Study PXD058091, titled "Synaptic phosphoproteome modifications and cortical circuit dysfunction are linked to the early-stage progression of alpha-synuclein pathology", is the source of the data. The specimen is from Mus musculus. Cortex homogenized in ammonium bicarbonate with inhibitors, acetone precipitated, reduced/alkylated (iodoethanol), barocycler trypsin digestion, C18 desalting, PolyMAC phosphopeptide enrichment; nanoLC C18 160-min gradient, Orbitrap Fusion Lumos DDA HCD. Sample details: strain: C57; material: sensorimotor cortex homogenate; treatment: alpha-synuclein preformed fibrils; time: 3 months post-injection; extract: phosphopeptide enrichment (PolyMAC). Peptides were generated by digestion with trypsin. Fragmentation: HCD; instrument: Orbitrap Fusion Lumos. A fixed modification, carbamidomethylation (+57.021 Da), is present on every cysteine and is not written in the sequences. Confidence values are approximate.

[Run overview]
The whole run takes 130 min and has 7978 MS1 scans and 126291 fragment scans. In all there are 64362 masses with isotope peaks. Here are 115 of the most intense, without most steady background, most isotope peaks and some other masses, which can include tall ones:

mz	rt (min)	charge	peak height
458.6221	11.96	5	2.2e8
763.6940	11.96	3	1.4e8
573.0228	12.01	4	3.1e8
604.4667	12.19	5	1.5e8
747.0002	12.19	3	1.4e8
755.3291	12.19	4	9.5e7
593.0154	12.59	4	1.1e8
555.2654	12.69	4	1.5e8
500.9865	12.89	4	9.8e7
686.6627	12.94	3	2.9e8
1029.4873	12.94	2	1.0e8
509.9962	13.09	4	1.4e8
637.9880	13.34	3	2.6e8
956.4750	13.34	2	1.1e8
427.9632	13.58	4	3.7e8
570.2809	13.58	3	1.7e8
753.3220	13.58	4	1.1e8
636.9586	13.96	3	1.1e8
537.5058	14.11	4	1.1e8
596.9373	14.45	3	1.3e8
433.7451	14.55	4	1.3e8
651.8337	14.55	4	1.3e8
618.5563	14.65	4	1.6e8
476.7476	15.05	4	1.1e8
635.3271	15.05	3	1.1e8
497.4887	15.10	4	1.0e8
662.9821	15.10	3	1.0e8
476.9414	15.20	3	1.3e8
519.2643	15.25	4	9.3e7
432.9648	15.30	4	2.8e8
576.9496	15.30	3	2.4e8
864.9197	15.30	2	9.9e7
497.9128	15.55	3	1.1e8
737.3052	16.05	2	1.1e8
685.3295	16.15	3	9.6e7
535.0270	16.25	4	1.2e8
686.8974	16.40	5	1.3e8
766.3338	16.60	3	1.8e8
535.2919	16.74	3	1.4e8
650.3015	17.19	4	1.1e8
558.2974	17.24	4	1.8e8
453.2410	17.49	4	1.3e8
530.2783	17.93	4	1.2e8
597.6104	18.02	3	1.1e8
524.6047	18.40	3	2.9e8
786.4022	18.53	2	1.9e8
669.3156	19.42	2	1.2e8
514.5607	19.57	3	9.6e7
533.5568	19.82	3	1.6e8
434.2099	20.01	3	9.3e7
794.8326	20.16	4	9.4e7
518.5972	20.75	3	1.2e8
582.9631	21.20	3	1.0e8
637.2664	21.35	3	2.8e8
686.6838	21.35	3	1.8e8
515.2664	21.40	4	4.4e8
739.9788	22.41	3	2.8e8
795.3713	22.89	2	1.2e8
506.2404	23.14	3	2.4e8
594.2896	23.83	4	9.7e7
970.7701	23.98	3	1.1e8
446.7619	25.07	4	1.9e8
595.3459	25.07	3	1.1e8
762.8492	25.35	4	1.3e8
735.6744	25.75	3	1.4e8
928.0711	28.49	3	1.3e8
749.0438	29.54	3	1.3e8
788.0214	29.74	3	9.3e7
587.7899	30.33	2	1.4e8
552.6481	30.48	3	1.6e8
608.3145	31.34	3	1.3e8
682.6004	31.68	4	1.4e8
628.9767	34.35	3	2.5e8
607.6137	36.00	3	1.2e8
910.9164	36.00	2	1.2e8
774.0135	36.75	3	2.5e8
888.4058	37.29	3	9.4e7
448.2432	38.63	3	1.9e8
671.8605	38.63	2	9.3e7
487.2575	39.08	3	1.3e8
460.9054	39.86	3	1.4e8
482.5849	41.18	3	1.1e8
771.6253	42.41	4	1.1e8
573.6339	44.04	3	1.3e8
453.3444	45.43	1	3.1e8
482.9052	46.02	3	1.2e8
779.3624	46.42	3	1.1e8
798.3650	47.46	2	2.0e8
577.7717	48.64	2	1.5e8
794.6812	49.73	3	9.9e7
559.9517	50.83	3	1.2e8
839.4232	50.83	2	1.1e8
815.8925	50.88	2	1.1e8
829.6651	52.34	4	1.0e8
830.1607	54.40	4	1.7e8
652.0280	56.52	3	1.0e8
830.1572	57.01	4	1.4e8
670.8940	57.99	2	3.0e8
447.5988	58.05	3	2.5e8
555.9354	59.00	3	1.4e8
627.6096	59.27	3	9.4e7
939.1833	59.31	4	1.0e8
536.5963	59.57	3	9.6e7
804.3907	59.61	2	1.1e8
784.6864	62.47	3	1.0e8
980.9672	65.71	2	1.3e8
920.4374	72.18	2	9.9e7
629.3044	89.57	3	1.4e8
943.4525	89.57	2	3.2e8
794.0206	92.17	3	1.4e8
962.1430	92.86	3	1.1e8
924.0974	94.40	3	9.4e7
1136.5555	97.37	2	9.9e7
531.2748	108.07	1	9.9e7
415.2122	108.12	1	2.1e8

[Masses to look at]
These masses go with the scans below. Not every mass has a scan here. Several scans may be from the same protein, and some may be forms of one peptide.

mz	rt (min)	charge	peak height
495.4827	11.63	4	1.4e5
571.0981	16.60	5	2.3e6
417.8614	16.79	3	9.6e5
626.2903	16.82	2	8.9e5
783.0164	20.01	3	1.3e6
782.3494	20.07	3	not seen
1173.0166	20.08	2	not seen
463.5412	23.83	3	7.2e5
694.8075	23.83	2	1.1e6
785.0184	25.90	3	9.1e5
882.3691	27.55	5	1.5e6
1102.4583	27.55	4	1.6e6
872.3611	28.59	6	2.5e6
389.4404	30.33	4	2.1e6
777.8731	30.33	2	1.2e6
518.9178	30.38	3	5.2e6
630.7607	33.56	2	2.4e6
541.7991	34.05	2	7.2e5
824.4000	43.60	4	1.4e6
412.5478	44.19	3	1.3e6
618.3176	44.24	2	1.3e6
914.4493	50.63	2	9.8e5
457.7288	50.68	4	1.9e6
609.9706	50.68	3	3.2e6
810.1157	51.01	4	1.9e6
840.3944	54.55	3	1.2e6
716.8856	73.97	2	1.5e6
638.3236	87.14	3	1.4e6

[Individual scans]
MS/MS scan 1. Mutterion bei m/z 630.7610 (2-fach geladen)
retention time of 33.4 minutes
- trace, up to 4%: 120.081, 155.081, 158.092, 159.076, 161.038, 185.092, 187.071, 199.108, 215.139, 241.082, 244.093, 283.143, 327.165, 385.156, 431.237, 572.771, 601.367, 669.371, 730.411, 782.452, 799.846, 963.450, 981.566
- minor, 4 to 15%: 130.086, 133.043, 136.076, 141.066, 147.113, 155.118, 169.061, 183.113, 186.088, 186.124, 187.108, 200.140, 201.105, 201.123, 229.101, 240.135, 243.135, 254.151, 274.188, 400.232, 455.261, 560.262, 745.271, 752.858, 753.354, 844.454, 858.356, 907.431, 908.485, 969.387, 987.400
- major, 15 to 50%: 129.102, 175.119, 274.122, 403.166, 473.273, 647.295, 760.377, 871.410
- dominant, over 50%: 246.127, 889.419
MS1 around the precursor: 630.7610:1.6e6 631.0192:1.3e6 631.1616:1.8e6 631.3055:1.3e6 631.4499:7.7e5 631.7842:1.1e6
Annotated peaks:
175.12 → y1+ +R
274.19 → y2+ +V
745.27 → y6+
858.36 → y7+ +L
987.40 → y8+ +E
274.12 → b2+ +CI
403.17 → b3+ +E
158.09 → y1-NH3+
400.23 → y4-H3PO4+
560.26 → y5-H3PO4+
647.30 → y6-H3PO4+
760.38 → y7-H3PO4+
889.42 → y8-H3PO4+
969.39 → y8-H2O+
385.16 → b3-H2O+
133.04 → a1+
246.13 → a2+
183.11 → int. LS-H2O
201.12 → int. LS
215.14 → int. IE-CO
243.14 → int. IE
Proposed sequence: CIELSCGS[Phospho]VR
Estimated confidence: 0.98
Next best: none found

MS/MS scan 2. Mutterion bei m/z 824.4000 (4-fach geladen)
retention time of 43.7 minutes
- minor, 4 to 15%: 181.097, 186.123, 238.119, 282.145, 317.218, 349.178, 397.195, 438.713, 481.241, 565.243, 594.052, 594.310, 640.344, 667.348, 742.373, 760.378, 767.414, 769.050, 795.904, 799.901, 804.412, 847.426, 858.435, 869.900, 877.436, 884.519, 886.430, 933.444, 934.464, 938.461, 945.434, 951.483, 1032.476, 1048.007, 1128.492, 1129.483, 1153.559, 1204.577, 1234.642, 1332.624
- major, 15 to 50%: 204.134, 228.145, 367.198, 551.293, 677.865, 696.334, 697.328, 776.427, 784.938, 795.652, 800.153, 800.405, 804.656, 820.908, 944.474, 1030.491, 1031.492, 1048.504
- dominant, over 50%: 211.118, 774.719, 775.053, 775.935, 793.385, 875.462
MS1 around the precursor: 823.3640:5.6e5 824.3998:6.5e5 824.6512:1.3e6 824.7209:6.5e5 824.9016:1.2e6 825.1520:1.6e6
Annotated peaks:
204.13 → y2+ +GK
367.20 → y3+ +Y
481.24 → y4+ +N
875.46 → y8+
1129.48 → y10+ +SS[Phospho]
565.24 → y10++
228.15 → b2+ +AR
551.29 → b5+ +PPE
677.87 → b13++
640.34 → b18+++
186.12 → y2-H2O+
858.44 → y8-NH3+
944.47 → y9-H3PO4+
211.12 → b2-NH3+
799.90 → parent-H3PO4++++
282.15 → int. PPS
Proposed sequence: ARPPEPRPPSTPAPPVRDSCSS[Phospho]PPSLNYGK
Estimated confidence: 0.80
Next best: ARPPEPRPPSTPAPPVRDSCS[Phospho]SPPSLNYGK (0.05)
Same sequence; the site is what is uncertain.

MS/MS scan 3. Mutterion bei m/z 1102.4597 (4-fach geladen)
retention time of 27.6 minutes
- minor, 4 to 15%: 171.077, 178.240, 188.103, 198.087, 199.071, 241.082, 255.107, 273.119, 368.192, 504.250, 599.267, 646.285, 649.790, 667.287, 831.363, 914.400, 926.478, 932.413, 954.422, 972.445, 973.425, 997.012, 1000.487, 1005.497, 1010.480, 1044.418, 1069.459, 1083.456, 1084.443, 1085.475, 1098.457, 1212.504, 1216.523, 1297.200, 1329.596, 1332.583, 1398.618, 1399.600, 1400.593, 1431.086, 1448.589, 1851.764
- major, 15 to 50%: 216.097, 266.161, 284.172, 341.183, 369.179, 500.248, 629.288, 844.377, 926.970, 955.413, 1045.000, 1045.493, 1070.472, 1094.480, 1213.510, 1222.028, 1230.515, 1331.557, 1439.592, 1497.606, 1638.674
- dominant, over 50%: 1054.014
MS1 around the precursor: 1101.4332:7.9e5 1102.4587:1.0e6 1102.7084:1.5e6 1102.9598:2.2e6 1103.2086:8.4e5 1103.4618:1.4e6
Annotated peaks:
284.17 → y2+ +HK
500.25 → y4+ +SE
629.29 → y5+ +E
844.38 → y7+ +SQ
972.45 → y8+ +Q
1230.52 → y10+ +EE
1331.56 → y11+ +T
1638.67 → y14+ +GSY
216.10 → b2+ +QS
273.12 → b3+ +G
266.16 → y2-H2O+
954.42 → y8-H2O+
955.41 → y8-NH3+
1083.46 → y9-H2O+
1084.44 → y9-NH3+
1212.50 → y10-H2O+
1213.51 → y10-NH3+
1497.61 → y26-NH3++
198.09 → b2-H2O+
199.07 → b2-NH3+
255.11 → b3-H2O+
368.19 → b4-H2O+
369.18 → b4-NH3+
646.29 → b6-H2O+
831.36 → b8-H2O+
932.41 → b9-H3PO4+
1069.46 → b10-H3PO4+
599.27 → b11-H3PO4++
649.79 → b12-H3PO4++
1448.59 → b26-NH3++
188.10 → a2+
1070.47 → b10-H3PO4+ isotope
Proposed sequence: QSGLYDGQT[Phospho]HQTVTNCAQDRESPDGSYTEEQSQESEHK
Estimated confidence: 0.55
Next best: QSGLYDGQTHQTVTNCAQDRES[Phospho]PDGSYTEEQSQESEHK (0.20); QSGLYDGQTHQT[Phospho]VTNCAQDRESPDGSYTEEQSQESEHK (0.10)
Same sequence; the site is what is uncertain.

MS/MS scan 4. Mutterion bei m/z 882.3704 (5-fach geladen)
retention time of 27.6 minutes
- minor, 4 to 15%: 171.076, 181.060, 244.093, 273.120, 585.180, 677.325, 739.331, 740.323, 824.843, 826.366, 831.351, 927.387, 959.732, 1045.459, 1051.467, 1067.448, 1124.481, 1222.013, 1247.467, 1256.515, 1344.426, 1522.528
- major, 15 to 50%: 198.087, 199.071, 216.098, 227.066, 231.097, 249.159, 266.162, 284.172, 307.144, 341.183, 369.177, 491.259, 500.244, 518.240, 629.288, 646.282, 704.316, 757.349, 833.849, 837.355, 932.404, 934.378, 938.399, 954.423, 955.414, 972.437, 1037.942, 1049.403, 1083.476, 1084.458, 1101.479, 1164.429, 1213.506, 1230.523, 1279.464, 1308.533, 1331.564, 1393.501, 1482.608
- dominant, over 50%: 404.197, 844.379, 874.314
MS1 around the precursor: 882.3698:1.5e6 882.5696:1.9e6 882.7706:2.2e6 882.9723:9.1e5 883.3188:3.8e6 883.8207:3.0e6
Annotated peaks:
284.17 → y2+ +HK
500.24 → y4+ +SE
629.29 → y5+ +E
757.35 → y6+ +Q
844.38 → y7+ +S
972.44 → y8+ +Q
1101.48 → y9+ +E
1230.52 → y10+ +E
1331.56 → y11+ +T
216.10 → b2+ +QS
273.12 → b3+ +G
266.16 → y2-H2O+
739.33 → y6-H2O+
740.32 → y6-NH3+
826.37 → y7-H2O+
954.42 → y8-H2O+
955.41 → y8-NH3+
1083.48 → y9-H2O+
1084.46 → y9-NH3+
1213.51 → y10-NH3+
198.09 → b2-H2O+
199.07 → b2-NH3+
369.18 → b4-NH3+
646.28 → b6-H2O+
932.40 → b9-H2O+
231.10 → int. TE
244.09 → int. QD
Proposed sequence: QSGLYDGQTHQTVTNCAQDRES[Phospho]PDGSYTEEQSQESEHK isolated at M+1
Estimated confidence: 0.50
Next best: QSGLYDGQTHQTVTNCAQDRESPDGS[Phospho]YTEEQSQESEHK isolated at M+1 (0.10); QSGLYDGQTHQT[Phospho]VTNCAQDRESPDGSYTEEQSQESEHK isolated at M+1 (0.10); QSGLYDGQTHQTVT[Phospho]NCAQDRESPDGSYTEEQSQESEHK isolated at M+1 (0.10)
Same sequence; the site is what is uncertain.

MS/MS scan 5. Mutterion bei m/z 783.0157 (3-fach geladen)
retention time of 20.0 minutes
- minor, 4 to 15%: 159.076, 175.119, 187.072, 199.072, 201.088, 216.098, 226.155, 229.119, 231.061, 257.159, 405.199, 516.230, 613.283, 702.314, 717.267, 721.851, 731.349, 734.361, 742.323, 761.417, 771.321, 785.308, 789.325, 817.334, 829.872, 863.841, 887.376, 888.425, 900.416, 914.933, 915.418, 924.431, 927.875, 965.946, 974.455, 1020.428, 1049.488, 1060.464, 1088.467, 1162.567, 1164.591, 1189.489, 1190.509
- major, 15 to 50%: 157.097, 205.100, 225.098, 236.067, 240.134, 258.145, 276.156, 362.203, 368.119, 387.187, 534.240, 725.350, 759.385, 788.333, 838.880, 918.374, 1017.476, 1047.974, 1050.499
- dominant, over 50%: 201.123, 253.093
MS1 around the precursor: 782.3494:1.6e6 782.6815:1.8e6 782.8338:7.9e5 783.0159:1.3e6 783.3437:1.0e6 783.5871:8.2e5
Annotated peaks:
362.20 → y3+ +SQK
761.42 → y7+
1049.49 → y9+ +CQ
1162.57 → y10+ +L
888.43 → y15++
253.09 → b2+ +DH
368.12 → b3+ +D
785.31 → b7+
257.16 → y2-H2O+
258.15 → y2-NH3+
225.10 → a2+
1050.50 → y9+ isotope
Proposed sequence: DHDTTTNTCHLCQASQLSQK isolated at M+2
Estimated confidence: 0.90
Next best: none found

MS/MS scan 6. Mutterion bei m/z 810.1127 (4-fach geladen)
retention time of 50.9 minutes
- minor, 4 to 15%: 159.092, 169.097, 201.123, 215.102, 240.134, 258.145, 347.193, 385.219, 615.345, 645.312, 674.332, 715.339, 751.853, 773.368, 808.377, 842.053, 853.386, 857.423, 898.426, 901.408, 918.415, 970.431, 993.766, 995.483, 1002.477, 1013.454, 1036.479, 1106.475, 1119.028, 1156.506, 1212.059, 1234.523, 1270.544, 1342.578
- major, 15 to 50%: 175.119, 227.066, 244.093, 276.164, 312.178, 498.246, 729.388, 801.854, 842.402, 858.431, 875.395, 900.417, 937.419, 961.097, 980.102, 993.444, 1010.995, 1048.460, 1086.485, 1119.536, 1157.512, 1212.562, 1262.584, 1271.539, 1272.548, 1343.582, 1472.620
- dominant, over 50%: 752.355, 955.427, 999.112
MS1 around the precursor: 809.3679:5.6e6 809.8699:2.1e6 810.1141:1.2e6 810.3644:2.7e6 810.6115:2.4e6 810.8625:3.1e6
Annotated peaks:
175.12 → y1+ +R
276.16 → y2+ +T
615.35 → y5+ +PLE
729.39 → y6+ +N
858.43 → y7+ +E
995.48 → y8+ +H
498.25 → y8++
970.43 → y25+++
215.10 → b2+ +VD
1011.00 → y17-H3PO4++
1119.03 → y19-H3PO4++
1212.06 → y21-H3PO4++
1262.58 → y22-H3PO4++
1119.54 → y19-H3PO4++ isotope
1212.56 → y21-H3PO4++ isotope
Proposed sequence: VDNSSLTGESEPQTRS[Phospho]PEFTHENPLETR
Estimated confidence: 0.75
Next best: VDNSSLTGESEPQT[Phospho]RSPEFTHENPLETR (0.10)
Same sequence; the site is what is uncertain.

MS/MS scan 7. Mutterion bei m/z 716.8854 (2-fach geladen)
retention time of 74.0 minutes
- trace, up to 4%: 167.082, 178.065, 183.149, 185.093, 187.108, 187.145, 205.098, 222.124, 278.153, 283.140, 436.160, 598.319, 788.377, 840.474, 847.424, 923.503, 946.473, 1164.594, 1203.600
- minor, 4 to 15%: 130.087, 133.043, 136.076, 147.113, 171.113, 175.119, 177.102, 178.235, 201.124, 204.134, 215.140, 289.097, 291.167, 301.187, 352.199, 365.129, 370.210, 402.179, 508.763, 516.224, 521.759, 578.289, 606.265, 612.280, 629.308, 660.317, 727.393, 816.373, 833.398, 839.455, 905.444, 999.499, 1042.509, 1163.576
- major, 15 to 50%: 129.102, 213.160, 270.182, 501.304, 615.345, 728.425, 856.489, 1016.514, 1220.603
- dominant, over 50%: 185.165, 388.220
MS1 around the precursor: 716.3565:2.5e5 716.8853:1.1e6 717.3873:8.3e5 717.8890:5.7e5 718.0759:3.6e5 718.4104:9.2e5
Annotated peaks:
147.11 → y1+ +K
204.13 → y2+ +G
291.17 → y3+ +S
388.22 → y4+ +P
501.30 → y5+ +L
615.35 → y6+ +N
728.43 → y7+ +L
856.49 → y8+ +Q
1016.51 → y9+ +C
508.76 → y9++
1163.58 → y10+ +F
1220.60 → y11+ +G
213.16 → b2+ +VL
270.18 → b3+ +G
129.10 → y1-H2O+
130.09 → y1-NH3+
187.11 → y2-NH3+
370.21 → y4-H2O+
598.32 → y6-NH3+
839.46 → y8-NH3+
999.50 → y9-NH3+
185.17 → a2+
167.08 → int. PS-H2O
171.11 → int. LG
177.10 → int. GF-CO
185.09 → int. PS
205.10 → int. GF
289.10 → int. CQ
365.13 → int. GFC
402.18 → int. CQL
516.22 → int. CQLN
133.04 → imm. C(cam)
Proposed sequence: VLGFCQLNLPSGK
Estimated confidence: 0.99
Next best: none found

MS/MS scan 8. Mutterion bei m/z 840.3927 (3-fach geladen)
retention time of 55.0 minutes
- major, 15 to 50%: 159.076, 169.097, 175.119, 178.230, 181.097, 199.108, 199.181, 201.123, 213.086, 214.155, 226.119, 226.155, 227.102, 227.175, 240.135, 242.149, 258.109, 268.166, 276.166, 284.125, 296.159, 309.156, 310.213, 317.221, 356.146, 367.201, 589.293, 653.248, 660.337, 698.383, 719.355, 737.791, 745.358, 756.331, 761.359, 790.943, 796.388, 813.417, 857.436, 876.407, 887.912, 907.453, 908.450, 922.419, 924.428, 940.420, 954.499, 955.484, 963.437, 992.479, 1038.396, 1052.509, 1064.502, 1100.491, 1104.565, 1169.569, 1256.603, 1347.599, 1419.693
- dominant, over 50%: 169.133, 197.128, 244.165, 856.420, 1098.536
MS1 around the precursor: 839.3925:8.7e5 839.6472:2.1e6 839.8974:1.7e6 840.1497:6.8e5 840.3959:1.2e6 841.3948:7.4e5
Annotated peaks:
698.38 → y6+
813.42 → y7+ +D
1098.54 → y10+ +GDL
1169.57 → y11+ +A
1256.60 → y12+ +S
1419.69 → y13+ +Y
887.91 → y16++ +PEE
745.36 → b6+
1100.49 → b9+ +PEE
796.39 → y7-NH3+
1064.50 → y19-NH3++
Proposed sequence: MKDLQEPEEYSAGDLDHDLSVK
Estimated confidence: 0.90
Next best: none found

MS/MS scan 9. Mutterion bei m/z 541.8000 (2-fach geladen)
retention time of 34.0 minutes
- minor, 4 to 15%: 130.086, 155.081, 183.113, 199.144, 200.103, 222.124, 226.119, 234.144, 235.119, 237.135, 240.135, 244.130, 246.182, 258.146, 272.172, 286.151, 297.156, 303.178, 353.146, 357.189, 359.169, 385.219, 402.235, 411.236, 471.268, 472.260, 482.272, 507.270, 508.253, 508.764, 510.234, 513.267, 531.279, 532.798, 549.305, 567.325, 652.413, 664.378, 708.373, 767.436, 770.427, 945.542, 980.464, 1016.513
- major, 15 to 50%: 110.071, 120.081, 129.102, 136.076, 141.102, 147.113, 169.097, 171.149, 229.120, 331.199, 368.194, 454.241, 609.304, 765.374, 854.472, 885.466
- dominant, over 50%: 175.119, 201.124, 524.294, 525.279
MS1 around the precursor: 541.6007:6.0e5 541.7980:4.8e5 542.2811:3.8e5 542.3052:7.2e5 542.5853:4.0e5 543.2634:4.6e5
Annotated peaks:
147.11 → y1+ +K
246.18 → y2+ +V
652.41 → y6+
767.44 → y7+ +D
854.47 → y8+ +S
229.12 → b2+ +DL
129.10 → y1-H2O+
130.09 → y1-NH3+
201.12 → a2+
532.80 → parent-H2O++
110.07 → imm. H
Proposed sequence: DLSDGIHVVK
Estimated confidence: 0.60
Next best: none found

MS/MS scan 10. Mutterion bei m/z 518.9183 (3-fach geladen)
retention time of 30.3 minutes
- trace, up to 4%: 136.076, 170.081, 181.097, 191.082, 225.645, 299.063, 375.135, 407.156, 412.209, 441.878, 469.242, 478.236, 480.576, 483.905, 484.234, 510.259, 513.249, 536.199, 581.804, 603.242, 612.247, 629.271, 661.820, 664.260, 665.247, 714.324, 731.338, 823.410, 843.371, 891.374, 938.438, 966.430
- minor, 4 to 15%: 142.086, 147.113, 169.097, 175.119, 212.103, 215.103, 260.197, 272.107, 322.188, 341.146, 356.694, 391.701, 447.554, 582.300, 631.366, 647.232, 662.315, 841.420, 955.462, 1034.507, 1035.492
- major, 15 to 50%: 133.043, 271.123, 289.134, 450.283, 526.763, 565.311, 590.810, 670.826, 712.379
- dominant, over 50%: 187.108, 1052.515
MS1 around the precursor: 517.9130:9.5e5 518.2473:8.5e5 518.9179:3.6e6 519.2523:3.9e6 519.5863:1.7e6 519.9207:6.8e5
Annotated peaks:
175.12 → y1+ +R
322.19 → y2+ +F
450.28 → y3+ +K
225.65 → y3++
565.31 → y4+ +D
712.38 → y5+ +F
356.69 → y5++
841.42 → y6+ +E
955.46 → y7+ +N
478.24 → y7++
1052.52 → y8+ +P
526.76 → y8++
590.81 → y9++ +K
670.83 → y10++ +C
447.55 → y10+++
480.58 → y11+++ +V
215.10 → b2+ +DV
375.14 → b3+ +C
714.32 → b6+ +KPN
843.37 → b7+ +E
823.41 → y6-H2O+
412.21 → y6-H2O++
938.44 → y7-NH3+
1034.51 → y8-H2O+
1035.49 → y8-NH3+
581.80 → y9-H2O++
582.30 → y9-NH3++
661.82 → y10-H2O++
662.32 → y10-NH3++
187.11 → a2+
212.10 → int. PN
289.13 → int. CK
341.15 → int. PNE
469.24 → int. KPNE
603.24 → int. PNEFD
731.34 → int. PNEFDK
133.04 → imm. C(cam)
Proposed sequence: DVCKPNEFDKFR
Estimated confidence: 0.99
Next best: none found

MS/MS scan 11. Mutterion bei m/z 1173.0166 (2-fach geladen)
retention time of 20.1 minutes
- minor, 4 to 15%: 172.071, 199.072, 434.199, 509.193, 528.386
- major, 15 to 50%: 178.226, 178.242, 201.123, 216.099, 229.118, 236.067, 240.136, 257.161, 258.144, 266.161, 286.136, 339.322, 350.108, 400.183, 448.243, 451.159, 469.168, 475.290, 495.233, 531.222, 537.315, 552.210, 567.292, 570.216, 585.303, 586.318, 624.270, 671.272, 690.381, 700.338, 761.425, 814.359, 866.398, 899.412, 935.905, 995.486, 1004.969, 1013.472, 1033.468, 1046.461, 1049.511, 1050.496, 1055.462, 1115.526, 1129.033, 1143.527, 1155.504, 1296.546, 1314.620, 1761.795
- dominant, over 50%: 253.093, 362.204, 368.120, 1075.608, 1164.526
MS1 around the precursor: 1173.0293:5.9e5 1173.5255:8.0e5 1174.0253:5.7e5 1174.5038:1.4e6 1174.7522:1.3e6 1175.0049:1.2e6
Annotated peaks:
362.20 → y3+ +SQK
475.29 → y4+ +L
690.38 → y6+ +SQ
761.43 → y7+ +A
1049.51 → y9+ +CQ
253.09 → b2+ +DH
368.12 → b3+ +D
469.17 → b4+ +T
570.22 → b5+ +T
671.27 → b6+ +T
1296.55 → b11+
257.16 → y2-H2O+
258.14 → y2-NH3+
586.32 → y5-NH3+
350.11 → b3-H2O+
451.16 → b4-H2O+
552.21 → b5-H2O+
Proposed sequence: DHDTTTNTCHLCQASQLSQK
Estimated confidence: 0.99
Next best: none found

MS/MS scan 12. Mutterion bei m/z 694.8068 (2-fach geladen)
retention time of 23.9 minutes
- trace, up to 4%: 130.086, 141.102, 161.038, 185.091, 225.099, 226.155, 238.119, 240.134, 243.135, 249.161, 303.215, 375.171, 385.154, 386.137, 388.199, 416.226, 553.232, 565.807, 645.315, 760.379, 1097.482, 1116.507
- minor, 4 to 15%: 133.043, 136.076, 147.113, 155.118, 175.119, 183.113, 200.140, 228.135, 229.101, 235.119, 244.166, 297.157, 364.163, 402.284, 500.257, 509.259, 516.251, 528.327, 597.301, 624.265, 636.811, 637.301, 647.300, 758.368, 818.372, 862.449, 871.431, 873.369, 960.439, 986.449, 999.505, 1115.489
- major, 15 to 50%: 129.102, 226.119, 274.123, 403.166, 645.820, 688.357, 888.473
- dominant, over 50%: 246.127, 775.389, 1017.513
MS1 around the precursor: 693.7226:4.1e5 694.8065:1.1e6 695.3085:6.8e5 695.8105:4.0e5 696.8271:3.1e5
Relative to scan 1, this peptide measures about 128.09 Da heavier. Shared peaks include scan 1's b2+ and b3+. Moved by the same mass: scan 1's y1+ to 303.22 (y2+ here), y2+ to 402.28 (y3+ here), y6+ to 873.37 (y7+ here), y7+ to 986.45 (y8+ here), y8+ to 1115.49 (y9+ here).
Annotated peaks:
147.11 → y1+ +K
303.22 → y2+ +R
402.28 → y3+ +V
873.37 → y7+
986.45 → y8+ +L
1115.49 → y9+ +E
274.12 → b2+ +CI
403.17 → b3+ +E
516.25 → b4+ +L
129.10 → y1-H2O+
130.09 → y1-NH3+
528.33 → y5-H3PO4+
688.36 → y6-H3PO4+
775.39 → y7-H3PO4+
388.20 → y7-H3PO4++
888.47 → y8-H3PO4+
1017.51 → y9-H3PO4+
1097.48 → y9-H2O+
509.26 → y9-H3PO4++
565.81 → y10-H3PO4++
385.15 → b3-H2O+
133.04 → a1+
246.13 → a2+
375.17 → a3+
645.82 → parent-H3PO4++
243.14 → int. IE
Proposed sequence: CIELSCGS[Phospho]VRK
Estimated confidence: 0.99
Next best: none found

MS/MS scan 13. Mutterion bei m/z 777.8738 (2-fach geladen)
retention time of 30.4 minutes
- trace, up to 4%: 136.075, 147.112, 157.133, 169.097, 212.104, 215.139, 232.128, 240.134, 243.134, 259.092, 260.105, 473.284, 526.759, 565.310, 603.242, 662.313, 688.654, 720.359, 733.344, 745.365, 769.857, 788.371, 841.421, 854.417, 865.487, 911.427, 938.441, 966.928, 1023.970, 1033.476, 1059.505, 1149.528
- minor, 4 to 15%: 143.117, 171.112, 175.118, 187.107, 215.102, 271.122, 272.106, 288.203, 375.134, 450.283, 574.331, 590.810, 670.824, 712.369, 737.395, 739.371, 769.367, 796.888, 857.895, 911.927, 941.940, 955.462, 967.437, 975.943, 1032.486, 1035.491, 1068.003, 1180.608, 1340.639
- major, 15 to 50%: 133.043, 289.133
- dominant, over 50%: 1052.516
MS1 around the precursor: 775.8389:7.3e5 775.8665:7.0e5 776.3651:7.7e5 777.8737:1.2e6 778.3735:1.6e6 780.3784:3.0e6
The same neutral mass as scan 10, at another charge and at about the same time. Recurring here: that scan's y4+, y5+, y6+, y7+, y8+, y8++, y9++ and y10++.
Annotated peaks:
175.12 → y1+ +R
450.28 → y3+ +KF
565.31 → y4+ +D
712.37 → y5+ +F
841.42 → y6+ +E
955.46 → y7+ +N
1052.52 → y8+ +P
526.76 → y8++
1180.61 → y9+ +K
590.81 → y9++
1340.64 → y10+ +C
670.82 → y10++
720.36 → y11++ +V
215.10 → b2+ +DV
375.13 → b3+ +C
938.44 → y7-NH3+
1035.49 → y8-NH3+
662.31 → y10-NH3++
187.11 → a2+
769.37 → parent-NH3++
212.10 → int. PN
260.11 → int. VC
289.13 → int. CK
603.24 → int. PNEFD
133.04 → imm. C(cam)
Proposed sequence: DVCKPNEFDKFR
Estimated confidence: 0.99
Next best: none found

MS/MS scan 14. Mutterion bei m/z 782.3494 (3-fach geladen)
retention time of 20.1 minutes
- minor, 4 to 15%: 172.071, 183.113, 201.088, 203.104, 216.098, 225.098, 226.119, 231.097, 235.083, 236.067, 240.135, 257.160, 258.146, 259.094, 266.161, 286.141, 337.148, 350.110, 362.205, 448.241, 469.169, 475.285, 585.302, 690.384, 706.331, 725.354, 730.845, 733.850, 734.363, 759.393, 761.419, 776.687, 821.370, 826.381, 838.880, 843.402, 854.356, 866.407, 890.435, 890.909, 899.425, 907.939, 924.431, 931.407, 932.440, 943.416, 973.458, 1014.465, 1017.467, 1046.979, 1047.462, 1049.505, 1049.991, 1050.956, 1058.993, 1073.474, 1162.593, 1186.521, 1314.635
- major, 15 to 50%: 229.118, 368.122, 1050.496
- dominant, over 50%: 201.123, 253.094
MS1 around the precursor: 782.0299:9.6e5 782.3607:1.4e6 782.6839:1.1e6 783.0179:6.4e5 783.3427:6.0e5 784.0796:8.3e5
Same neutral mass as scan 11, in a different charge state and at about the same time. The peaks in common include that scan's b2+, b3+, b4+, y3+, y4+, y6+, y7+ and y9+.
Annotated peaks:
362.21 → y3+ +SQK
475.29 → y4+ +L
690.38 → y6+ +SQ
761.42 → y7+ +A
1049.51 → y9+ +CQ
1162.59 → y10+ +L
1046.98 → y18++
253.09 → b2+ +DH
368.12 → b3+ +D
469.17 → b4+ +T
257.16 → y2-H2O+
258.15 → y2-NH3+
350.11 → b3-H2O+
225.10 → a2+
Proposed sequence: DHDTTTNTCHLCQASQLSQK
Estimated confidence: 0.90
Next best: none found

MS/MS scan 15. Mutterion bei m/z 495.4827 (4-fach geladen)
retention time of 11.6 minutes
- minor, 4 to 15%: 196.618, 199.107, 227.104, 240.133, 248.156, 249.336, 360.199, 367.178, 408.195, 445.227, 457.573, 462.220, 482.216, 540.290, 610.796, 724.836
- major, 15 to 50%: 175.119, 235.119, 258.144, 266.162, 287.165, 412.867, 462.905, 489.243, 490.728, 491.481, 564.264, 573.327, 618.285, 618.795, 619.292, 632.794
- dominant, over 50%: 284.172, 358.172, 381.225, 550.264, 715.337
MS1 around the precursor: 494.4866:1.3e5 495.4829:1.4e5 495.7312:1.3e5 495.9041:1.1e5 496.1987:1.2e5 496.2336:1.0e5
Annotated peaks:
175.12 → y1+ +R
360.20 → y3+ +NA
489.24 → y4+ +E
618.29 → y5+ +E
715.34 → y6+ +P
358.17 → y6++
462.22 → b7++
490.73 → b8++ +G
564.26 → b9++ +F
632.79 → b10++ +H
482.22 → b8-NH3++
Proposed sequence: RRPESCHGFHPEENAR
Estimated confidence: 0.99
Next best: none found

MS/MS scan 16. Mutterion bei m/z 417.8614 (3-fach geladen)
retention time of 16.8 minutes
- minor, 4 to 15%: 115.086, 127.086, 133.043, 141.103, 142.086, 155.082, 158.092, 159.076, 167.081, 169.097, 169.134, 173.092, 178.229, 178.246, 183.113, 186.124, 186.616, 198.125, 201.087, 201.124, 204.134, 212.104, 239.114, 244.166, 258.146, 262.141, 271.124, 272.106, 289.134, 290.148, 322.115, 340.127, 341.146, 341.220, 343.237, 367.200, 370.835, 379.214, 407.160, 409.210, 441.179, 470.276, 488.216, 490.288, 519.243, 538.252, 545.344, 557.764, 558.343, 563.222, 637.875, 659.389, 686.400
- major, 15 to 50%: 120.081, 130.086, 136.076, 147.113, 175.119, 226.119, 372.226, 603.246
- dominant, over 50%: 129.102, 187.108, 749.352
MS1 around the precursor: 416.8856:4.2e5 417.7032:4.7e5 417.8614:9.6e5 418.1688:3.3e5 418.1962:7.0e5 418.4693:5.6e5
Compared with scan 13, this peptide measures about 303.17 Da lighter. Moved by the same mass, divided by the ion's charge: that scan's y3+ to 147.11 (y1+ here), y4+ to 262.14 (y2+ here), y6+ to 538.25 (y4+ here), y8+ to 749.35 (y6+ here), y10++ to 519.24 (y8++ here).
Annotated peaks:
147.11 → y1+ +K
262.14 → y2+ +D
409.21 → y3+ +F
538.25 → y4+ +E
749.35 → y6+ +PN
519.24 → y8++ +CK
129.10 → y1-H2O+
130.09 → y1-NH3+
187.11 → a2+
341.15 → int. PNE
488.22 → int. PNEF
603.25 → int. PNEFD
120.08 → imm. F
133.04 → imm. C(cam)
Proposed sequence: DVCKPNEFDK
Estimated confidence: 0.99
Next best: none found

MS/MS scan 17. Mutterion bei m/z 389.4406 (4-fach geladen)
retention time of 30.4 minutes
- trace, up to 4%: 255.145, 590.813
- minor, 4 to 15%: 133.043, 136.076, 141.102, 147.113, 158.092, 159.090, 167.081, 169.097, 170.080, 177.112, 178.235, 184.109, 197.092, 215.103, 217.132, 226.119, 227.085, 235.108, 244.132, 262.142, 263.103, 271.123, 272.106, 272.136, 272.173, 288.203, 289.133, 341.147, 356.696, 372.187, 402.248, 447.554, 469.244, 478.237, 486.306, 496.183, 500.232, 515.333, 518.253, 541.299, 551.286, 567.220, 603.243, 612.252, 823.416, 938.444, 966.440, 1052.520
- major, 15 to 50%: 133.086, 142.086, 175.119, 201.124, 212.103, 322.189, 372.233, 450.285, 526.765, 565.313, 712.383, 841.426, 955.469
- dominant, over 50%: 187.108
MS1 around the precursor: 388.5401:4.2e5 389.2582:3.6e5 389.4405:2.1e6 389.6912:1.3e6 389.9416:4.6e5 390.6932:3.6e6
Same neutral mass as scan 10, at another charge and at about the same time. Recurring here: that scan's y5++, y6+, y7+, y7++, y8+, y8++, y9++ and y10+++.
Annotated peaks:
175.12 → y1+ +R
322.19 → y2+ +F
450.29 → y3+ +K
565.31 → y4+ +D
712.38 → y5+ +F
356.70 → y5++
841.43 → y6+ +E
955.47 → y7+ +N
478.24 → y7++
1052.52 → y8+ +P
526.77 → y8++
590.81 → y9++ +K
447.55 → y10+++ +C
215.10 → b2+ +DV
158.09 → y1-NH3+
217.13 → y3-NH3++
823.42 → y6-H2O+
938.44 → y7-NH3+
518.25 → y8-NH3++
197.09 → b2-H2O+
187.11 → a2+
184.11 → int. PN-CO
212.10 → int. PN
235.11 → int. FD-CO
244.13 → int. DK
263.10 → int. FD
289.13 → int. CK
341.15 → int. PNE
469.24 → int. KPNE
500.23 → int. CKPN
603.24 → int. PNEFD
133.04 → imm. C(cam)
Proposed sequence: DVCKPNEFDKFR
Estimated confidence: 0.99
Next best: none found

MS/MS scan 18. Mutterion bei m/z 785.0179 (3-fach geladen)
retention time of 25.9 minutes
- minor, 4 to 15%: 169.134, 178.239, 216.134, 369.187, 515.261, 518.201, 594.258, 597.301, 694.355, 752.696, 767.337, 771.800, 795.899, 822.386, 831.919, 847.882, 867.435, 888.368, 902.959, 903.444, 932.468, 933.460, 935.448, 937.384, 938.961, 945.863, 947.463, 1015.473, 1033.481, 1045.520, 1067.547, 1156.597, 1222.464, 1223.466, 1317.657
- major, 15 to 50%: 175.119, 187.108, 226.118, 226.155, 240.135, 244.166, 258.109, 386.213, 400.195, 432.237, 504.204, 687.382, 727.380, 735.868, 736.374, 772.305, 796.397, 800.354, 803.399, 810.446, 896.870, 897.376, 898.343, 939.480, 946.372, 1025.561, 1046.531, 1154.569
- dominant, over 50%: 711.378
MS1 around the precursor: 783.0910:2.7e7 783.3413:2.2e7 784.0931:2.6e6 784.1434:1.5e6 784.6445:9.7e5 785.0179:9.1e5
Annotated peaks:
175.12 → y1+ +R
386.21 → y3+ +PN
515.26 → y4+ +E
711.38 → y6+ +PV
810.45 → y7+ +V
939.48 → y8+ +E
1067.55 → y9+ +Q
1154.57 → y10+ +S
1317.66 → y11+ +Y
898.34 → b8+
518.20 → b9++ +H
771.80 → b13++
369.19 → y3-NH3+
597.30 → y5-NH3+
694.36 → y6-NH3+
400.20 → b4-H3PO4+
800.35 → b8-H3PO4+
594.26 → b11-H3PO4++
772.31 → b13++ isotope
Proposed sequence: SRSS[Phospho]PSTDHYSQEVPVEPNR isolated at M+1
Estimated confidence: 0.50
Next best: S[Phospho]RSSPSTDHYSQEVPVEPNR isolated at M+1 (0.30); SRS[Phospho]SPSTDHYSQEVPVEPNR isolated at M+1 (0.10)
Same sequence; the site is what is uncertain.

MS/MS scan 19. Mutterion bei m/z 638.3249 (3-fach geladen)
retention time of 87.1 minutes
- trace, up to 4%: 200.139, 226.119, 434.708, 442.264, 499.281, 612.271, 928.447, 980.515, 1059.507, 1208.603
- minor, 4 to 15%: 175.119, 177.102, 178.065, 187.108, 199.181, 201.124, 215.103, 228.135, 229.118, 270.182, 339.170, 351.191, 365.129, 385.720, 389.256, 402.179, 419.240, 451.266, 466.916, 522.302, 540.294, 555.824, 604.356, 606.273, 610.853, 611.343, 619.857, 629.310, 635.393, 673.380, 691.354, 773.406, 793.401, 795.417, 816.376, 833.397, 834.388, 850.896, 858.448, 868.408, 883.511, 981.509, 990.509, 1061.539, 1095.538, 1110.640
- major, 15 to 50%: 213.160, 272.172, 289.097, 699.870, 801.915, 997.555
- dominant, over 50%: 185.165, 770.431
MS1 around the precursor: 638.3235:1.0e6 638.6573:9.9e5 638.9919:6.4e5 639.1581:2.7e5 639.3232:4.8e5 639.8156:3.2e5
Against scan 7, this peptide measures about 480.20 Da heavier. The peaks in common include that scan's b2+ and b3+. Moved by the same mass: that scan's y4+ to 868.41 (y7+ here), y6+ to 1095.54 (y9+ here).
Annotated peaks:
175.12 → y1+ +R
272.17 → y2+ +P
419.24 → y3+ +F
604.36 → y5+ +GK
868.41 → y7+ +PS[Phospho]
434.71 → y7++
1095.54 → y9+ +NL
850.90 → y14++
213.16 → b2+ +VL
270.18 → b3+ +G
673.38 → y6-H3PO4+
770.43 → y7-H3PO4+
385.72 → y7-H3PO4++
883.51 → y8-H3PO4+
442.26 → y8-H3PO4++
997.56 → y9-H3PO4+
499.28 → y9-H3PO4++
1110.64 → y10-H3PO4+
555.82 → y10-H3PO4++
619.86 → y11-H3PO4++
699.87 → y12-H3PO4++
773.41 → y13-H3PO4++
801.92 → y14-H3PO4++
185.17 → a2+
200.14 → int. LN-CO
228.14 → int. LN
289.10 → int. CQ
365.13 → int. GFC
402.18 → int. CQL
Proposed sequence: VLGFCQLNLPS[Phospho]GKFPR
Estimated confidence: 0.99
Next best: none found

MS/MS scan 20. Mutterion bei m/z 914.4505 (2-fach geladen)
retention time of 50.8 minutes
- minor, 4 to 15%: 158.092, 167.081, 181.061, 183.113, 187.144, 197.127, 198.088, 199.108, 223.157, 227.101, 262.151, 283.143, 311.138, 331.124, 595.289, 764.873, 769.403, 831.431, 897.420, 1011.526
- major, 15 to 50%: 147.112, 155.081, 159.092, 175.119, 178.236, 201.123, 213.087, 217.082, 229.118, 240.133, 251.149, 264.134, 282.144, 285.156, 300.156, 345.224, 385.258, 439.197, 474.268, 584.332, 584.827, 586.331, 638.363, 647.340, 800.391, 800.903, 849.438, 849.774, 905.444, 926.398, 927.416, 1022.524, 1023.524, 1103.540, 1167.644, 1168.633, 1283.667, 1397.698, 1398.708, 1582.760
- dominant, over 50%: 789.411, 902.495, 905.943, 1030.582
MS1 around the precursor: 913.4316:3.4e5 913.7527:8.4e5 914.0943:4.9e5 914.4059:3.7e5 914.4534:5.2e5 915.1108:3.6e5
Annotated peaks:
175.12 → y1+ +R
345.22 → y3+ +LG
474.27 → y4+ +E
789.41 → y7+ +SLD
902.50 → y8+ +L
1030.58 → y9+ +K
1167.64 → y10+ +H
584.33 → y10++
1397.70 → y12+ +DD
764.87 → y13++ +M
800.39 → y14++ +A
229.12 → b2+ +EV
300.16 → b3+ +A
926.40 → b8+
158.09 → y1-NH3+
1582.76 → y14-NH3+
282.14 → b3-H2O+
201.12 → a2+
905.44 → parent-H2O++
905.94 → parent-NH3++
1398.71 → y12+ isotope
Proposed sequence: EVAMDDHKLSLDELGR
Estimated confidence: 0.99
Next best: none found

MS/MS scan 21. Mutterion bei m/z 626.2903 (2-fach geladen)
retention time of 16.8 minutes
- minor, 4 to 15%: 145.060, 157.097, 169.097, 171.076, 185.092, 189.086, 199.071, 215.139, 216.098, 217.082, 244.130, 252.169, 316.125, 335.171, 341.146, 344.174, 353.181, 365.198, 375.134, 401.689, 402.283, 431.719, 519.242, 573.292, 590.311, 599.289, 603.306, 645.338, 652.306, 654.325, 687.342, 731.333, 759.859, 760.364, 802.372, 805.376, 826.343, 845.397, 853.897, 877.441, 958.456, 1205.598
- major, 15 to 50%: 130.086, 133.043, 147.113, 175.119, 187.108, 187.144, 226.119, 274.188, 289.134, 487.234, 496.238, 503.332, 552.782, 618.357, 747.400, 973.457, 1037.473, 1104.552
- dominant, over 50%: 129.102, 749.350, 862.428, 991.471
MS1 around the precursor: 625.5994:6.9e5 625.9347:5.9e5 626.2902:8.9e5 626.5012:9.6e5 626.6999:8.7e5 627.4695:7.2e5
The same neutral mass as scan 16, in a different charge state and at about the same time. Recurring here: scan 16's y1+, y6+ and y8++.
Annotated peaks:
147.11 → y1+ +K
652.31 → y5+
749.35 → y6+ +P
877.44 → y7+ +K
1037.47 → y8+ +C
519.24 → y8++
375.13 → b3+ +DVC
129.10 → y1-H2O+
130.09 → y1-NH3+
244.13 → y2-H2O+
731.33 → y6-H2O+
826.34 → b7-NH3+
187.11 → a2+
133.04 → imm. C(cam)
Proposed sequence: DVCKPNEFDK
Estimated confidence: 0.99
Next best: none found

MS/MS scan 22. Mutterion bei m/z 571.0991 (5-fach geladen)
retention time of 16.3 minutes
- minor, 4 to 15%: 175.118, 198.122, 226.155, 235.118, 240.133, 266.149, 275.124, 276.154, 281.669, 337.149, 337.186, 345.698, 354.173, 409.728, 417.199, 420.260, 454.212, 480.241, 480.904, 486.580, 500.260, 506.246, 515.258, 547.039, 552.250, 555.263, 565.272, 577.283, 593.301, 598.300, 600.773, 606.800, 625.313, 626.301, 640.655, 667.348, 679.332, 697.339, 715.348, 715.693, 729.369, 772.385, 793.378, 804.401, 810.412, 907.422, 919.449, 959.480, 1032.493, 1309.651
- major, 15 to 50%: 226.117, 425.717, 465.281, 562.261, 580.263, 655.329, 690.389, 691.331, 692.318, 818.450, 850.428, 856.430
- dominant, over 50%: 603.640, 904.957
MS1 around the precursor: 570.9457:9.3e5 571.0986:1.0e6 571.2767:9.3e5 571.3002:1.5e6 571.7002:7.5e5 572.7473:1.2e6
Annotated peaks:
175.12 → y1+ +R
625.31 → y5+
850.43 → y7+ +PQ
425.72 → y7++
606.80 → y10++ +PQH
1309.65 → y11+ +P
655.33 → y11++
772.39 → y13++ +PH
515.26 → y13+++
856.43 → y15++ +PA
904.96 → y16++ +P
603.64 → y16+++
226.16 → b2+ +KP
465.28 → b5+ +PAA
281.67 → b6++ +P
690.39 → b7+ +Q
345.70 → b7++
818.45 → b8+ +Q
409.73 → b8++
417.20 → y7-NH3++
715.35 → y12-NH3++
337.19 → b7-NH3++
198.12 → int. PQ-CO
226.12 → int. PQ
235.12 → int. PH
240.13 → int. PAA
266.15 → int. PPA
500.26 → int. PPAPH
593.30 → int. PAAPQQ
Proposed sequence: KPPAAPQQPQPPAPHPPQHPQNQAHR
Estimated confidence: 0.99
Next best: none found
Probable second peptide in the scan: HHAAYVNNLNATEEK (3+), giving b2+ 275.12, y2+ 276.15, y4+ 506.25, y5+ 577.28, b5+ 580.26, b6+ 679.33, b7+ 793.38, b8+ 907.42, y9+ 1032.49

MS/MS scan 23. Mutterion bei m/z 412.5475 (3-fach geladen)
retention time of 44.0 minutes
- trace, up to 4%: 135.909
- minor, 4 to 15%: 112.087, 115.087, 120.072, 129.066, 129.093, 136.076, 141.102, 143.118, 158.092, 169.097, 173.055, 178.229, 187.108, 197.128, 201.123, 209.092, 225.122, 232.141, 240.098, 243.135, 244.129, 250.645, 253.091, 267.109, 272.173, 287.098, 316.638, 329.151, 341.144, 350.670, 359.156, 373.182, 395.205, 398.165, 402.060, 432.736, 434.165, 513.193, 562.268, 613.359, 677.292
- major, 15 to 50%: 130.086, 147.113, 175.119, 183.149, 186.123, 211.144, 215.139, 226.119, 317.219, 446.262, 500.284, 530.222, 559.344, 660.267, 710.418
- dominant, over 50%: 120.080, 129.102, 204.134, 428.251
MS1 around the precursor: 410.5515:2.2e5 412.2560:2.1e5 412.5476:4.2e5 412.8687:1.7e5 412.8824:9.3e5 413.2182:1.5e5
Annotated peaks:
147.11 → y1+ +K
204.13 → y2+ +G
317.22 → y3+ +L
446.26 → y4+ +E
559.34 → y5+ +L
244.13 → b2+ +DK
359.16 → b3+ +D
530.22 → b5+ +GN
677.29 → b6+ +F
129.10 → y1-H2O+
130.09 → y1-NH3+
186.12 → y2-H2O+
187.11 → y2-NH3+
428.25 → y4-H2O+
226.12 → b2-H2O+
341.14 → b3-H2O+
398.17 → b4-H2O+
513.19 → b5-NH3+
660.27 → b6-NH3+
173.06 → int. DG
215.14 → int. LE-CO
225.12 → int. LE-H2O
243.14 → int. LE
287.10 → int. DGN
434.17 → int. DGNF
120.08 → imm. F
Proposed sequence: DKDGNFLELGK
Estimated confidence: 0.99
Next best: none found

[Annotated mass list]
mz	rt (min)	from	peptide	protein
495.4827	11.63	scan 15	RRPESCHGFHPEENAR	Cacna2d3
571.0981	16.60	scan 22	KPPAAPQQPQPPAPHPPQHPQNQAHR	Ckap4
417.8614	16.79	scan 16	DVCKPNEFDK	Shroom2
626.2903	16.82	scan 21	DVCKPNEFDK	Shroom2
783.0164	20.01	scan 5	DHDTTTNTCHLCQASQLSQK isolated at M+2	Ppip5k1
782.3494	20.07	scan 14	DHDTTTNTCHLCQASQLSQK	Ppip5k1
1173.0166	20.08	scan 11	DHDTTTNTCHLCQASQLSQK	Ppip5k1
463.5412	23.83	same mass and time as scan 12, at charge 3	CIELSCGS[Phospho]VRK	Atp1a2
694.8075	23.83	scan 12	CIELSCGS[Phospho]VRK	Atp1a2
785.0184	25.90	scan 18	SRSS[Phospho]PSTDHYSQEVPVEPNR isolated at M+1 (site uncertain)	Shroom2
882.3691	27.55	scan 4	QSGLYDGQTHQTVTNCAQDRES[Phospho]PDGSYTEEQSQESEHK isolated at M+1 (uncertain)	Fnbp1, if the peptide is right
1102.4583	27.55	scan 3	QSGLYDGQT[Phospho]HQTVTNCAQDRESPDGSYTEEQSQESEHK (site uncertain)	Fnbp1
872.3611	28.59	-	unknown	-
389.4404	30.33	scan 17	DVCKPNEFDKFR	Shroom2
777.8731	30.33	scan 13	DVCKPNEFDKFR	Shroom2
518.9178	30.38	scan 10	DVCKPNEFDKFR	Shroom2
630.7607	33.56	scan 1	CIELSCGS[Phospho]VR	Atp1a2
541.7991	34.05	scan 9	DLSDGIHVVK (uncertain)	Ckap4, if the peptide is right
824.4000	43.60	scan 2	ARPPEPRPPSTPAPPVRDSCSS[Phospho]PPSLNYGK (site uncertain)	Shroom2
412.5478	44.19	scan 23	DKDGNFLELGK	Cacna2d3
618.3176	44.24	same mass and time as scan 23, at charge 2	DKDGNFLELGK	Cacna2d3
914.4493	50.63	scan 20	EVAMDDHKLSLDELGR	Atp1a2
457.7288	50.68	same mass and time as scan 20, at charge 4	EVAMDDHKLSLDELGR	Atp1a2
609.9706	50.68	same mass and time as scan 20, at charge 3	EVAMDDHKLSLDELGR	Atp1a2
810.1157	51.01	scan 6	VDNSSLTGESEPQTRS[Phospho]PEFTHENPLETR (site uncertain)	Atp1a2
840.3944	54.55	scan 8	MKDLQEPEEYSAGDLDHDLSVK	Shroom2
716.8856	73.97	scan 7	VLGFCQLNLPSGK	Atp1a2
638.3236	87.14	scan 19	VLGFCQLNLPS[Phospho]GKFPR	Atp1a2

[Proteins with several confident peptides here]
- Scans 1, 6, 7, 12, 19 and 20: 6 peptides of Sodium/potassium-transporting ATPase subunit alpha-2 (Atp1a2, Q6PIE5). These scans cover residues 36-51, 211-238, 457-467 and 549-564 of its 1020 residues.
- Scans 2, 8, 10, 13, 16, 17, 18 and 21: 5 peptides of Protein Shroom2 (Shroom2, A2ALU4). These scans cover residues 957-976, 1144-1173, 1280-1301 and 1343-1354 of its 1481 residues.
- Scans 15 and 23: 2 peptides of Voltage-dependent calcium channel subunit alpha-2/delta-3 (Cacna2d3, Q9Z1L5). These scans cover residues 140-150 and 1050-1065 of its 1091 residues.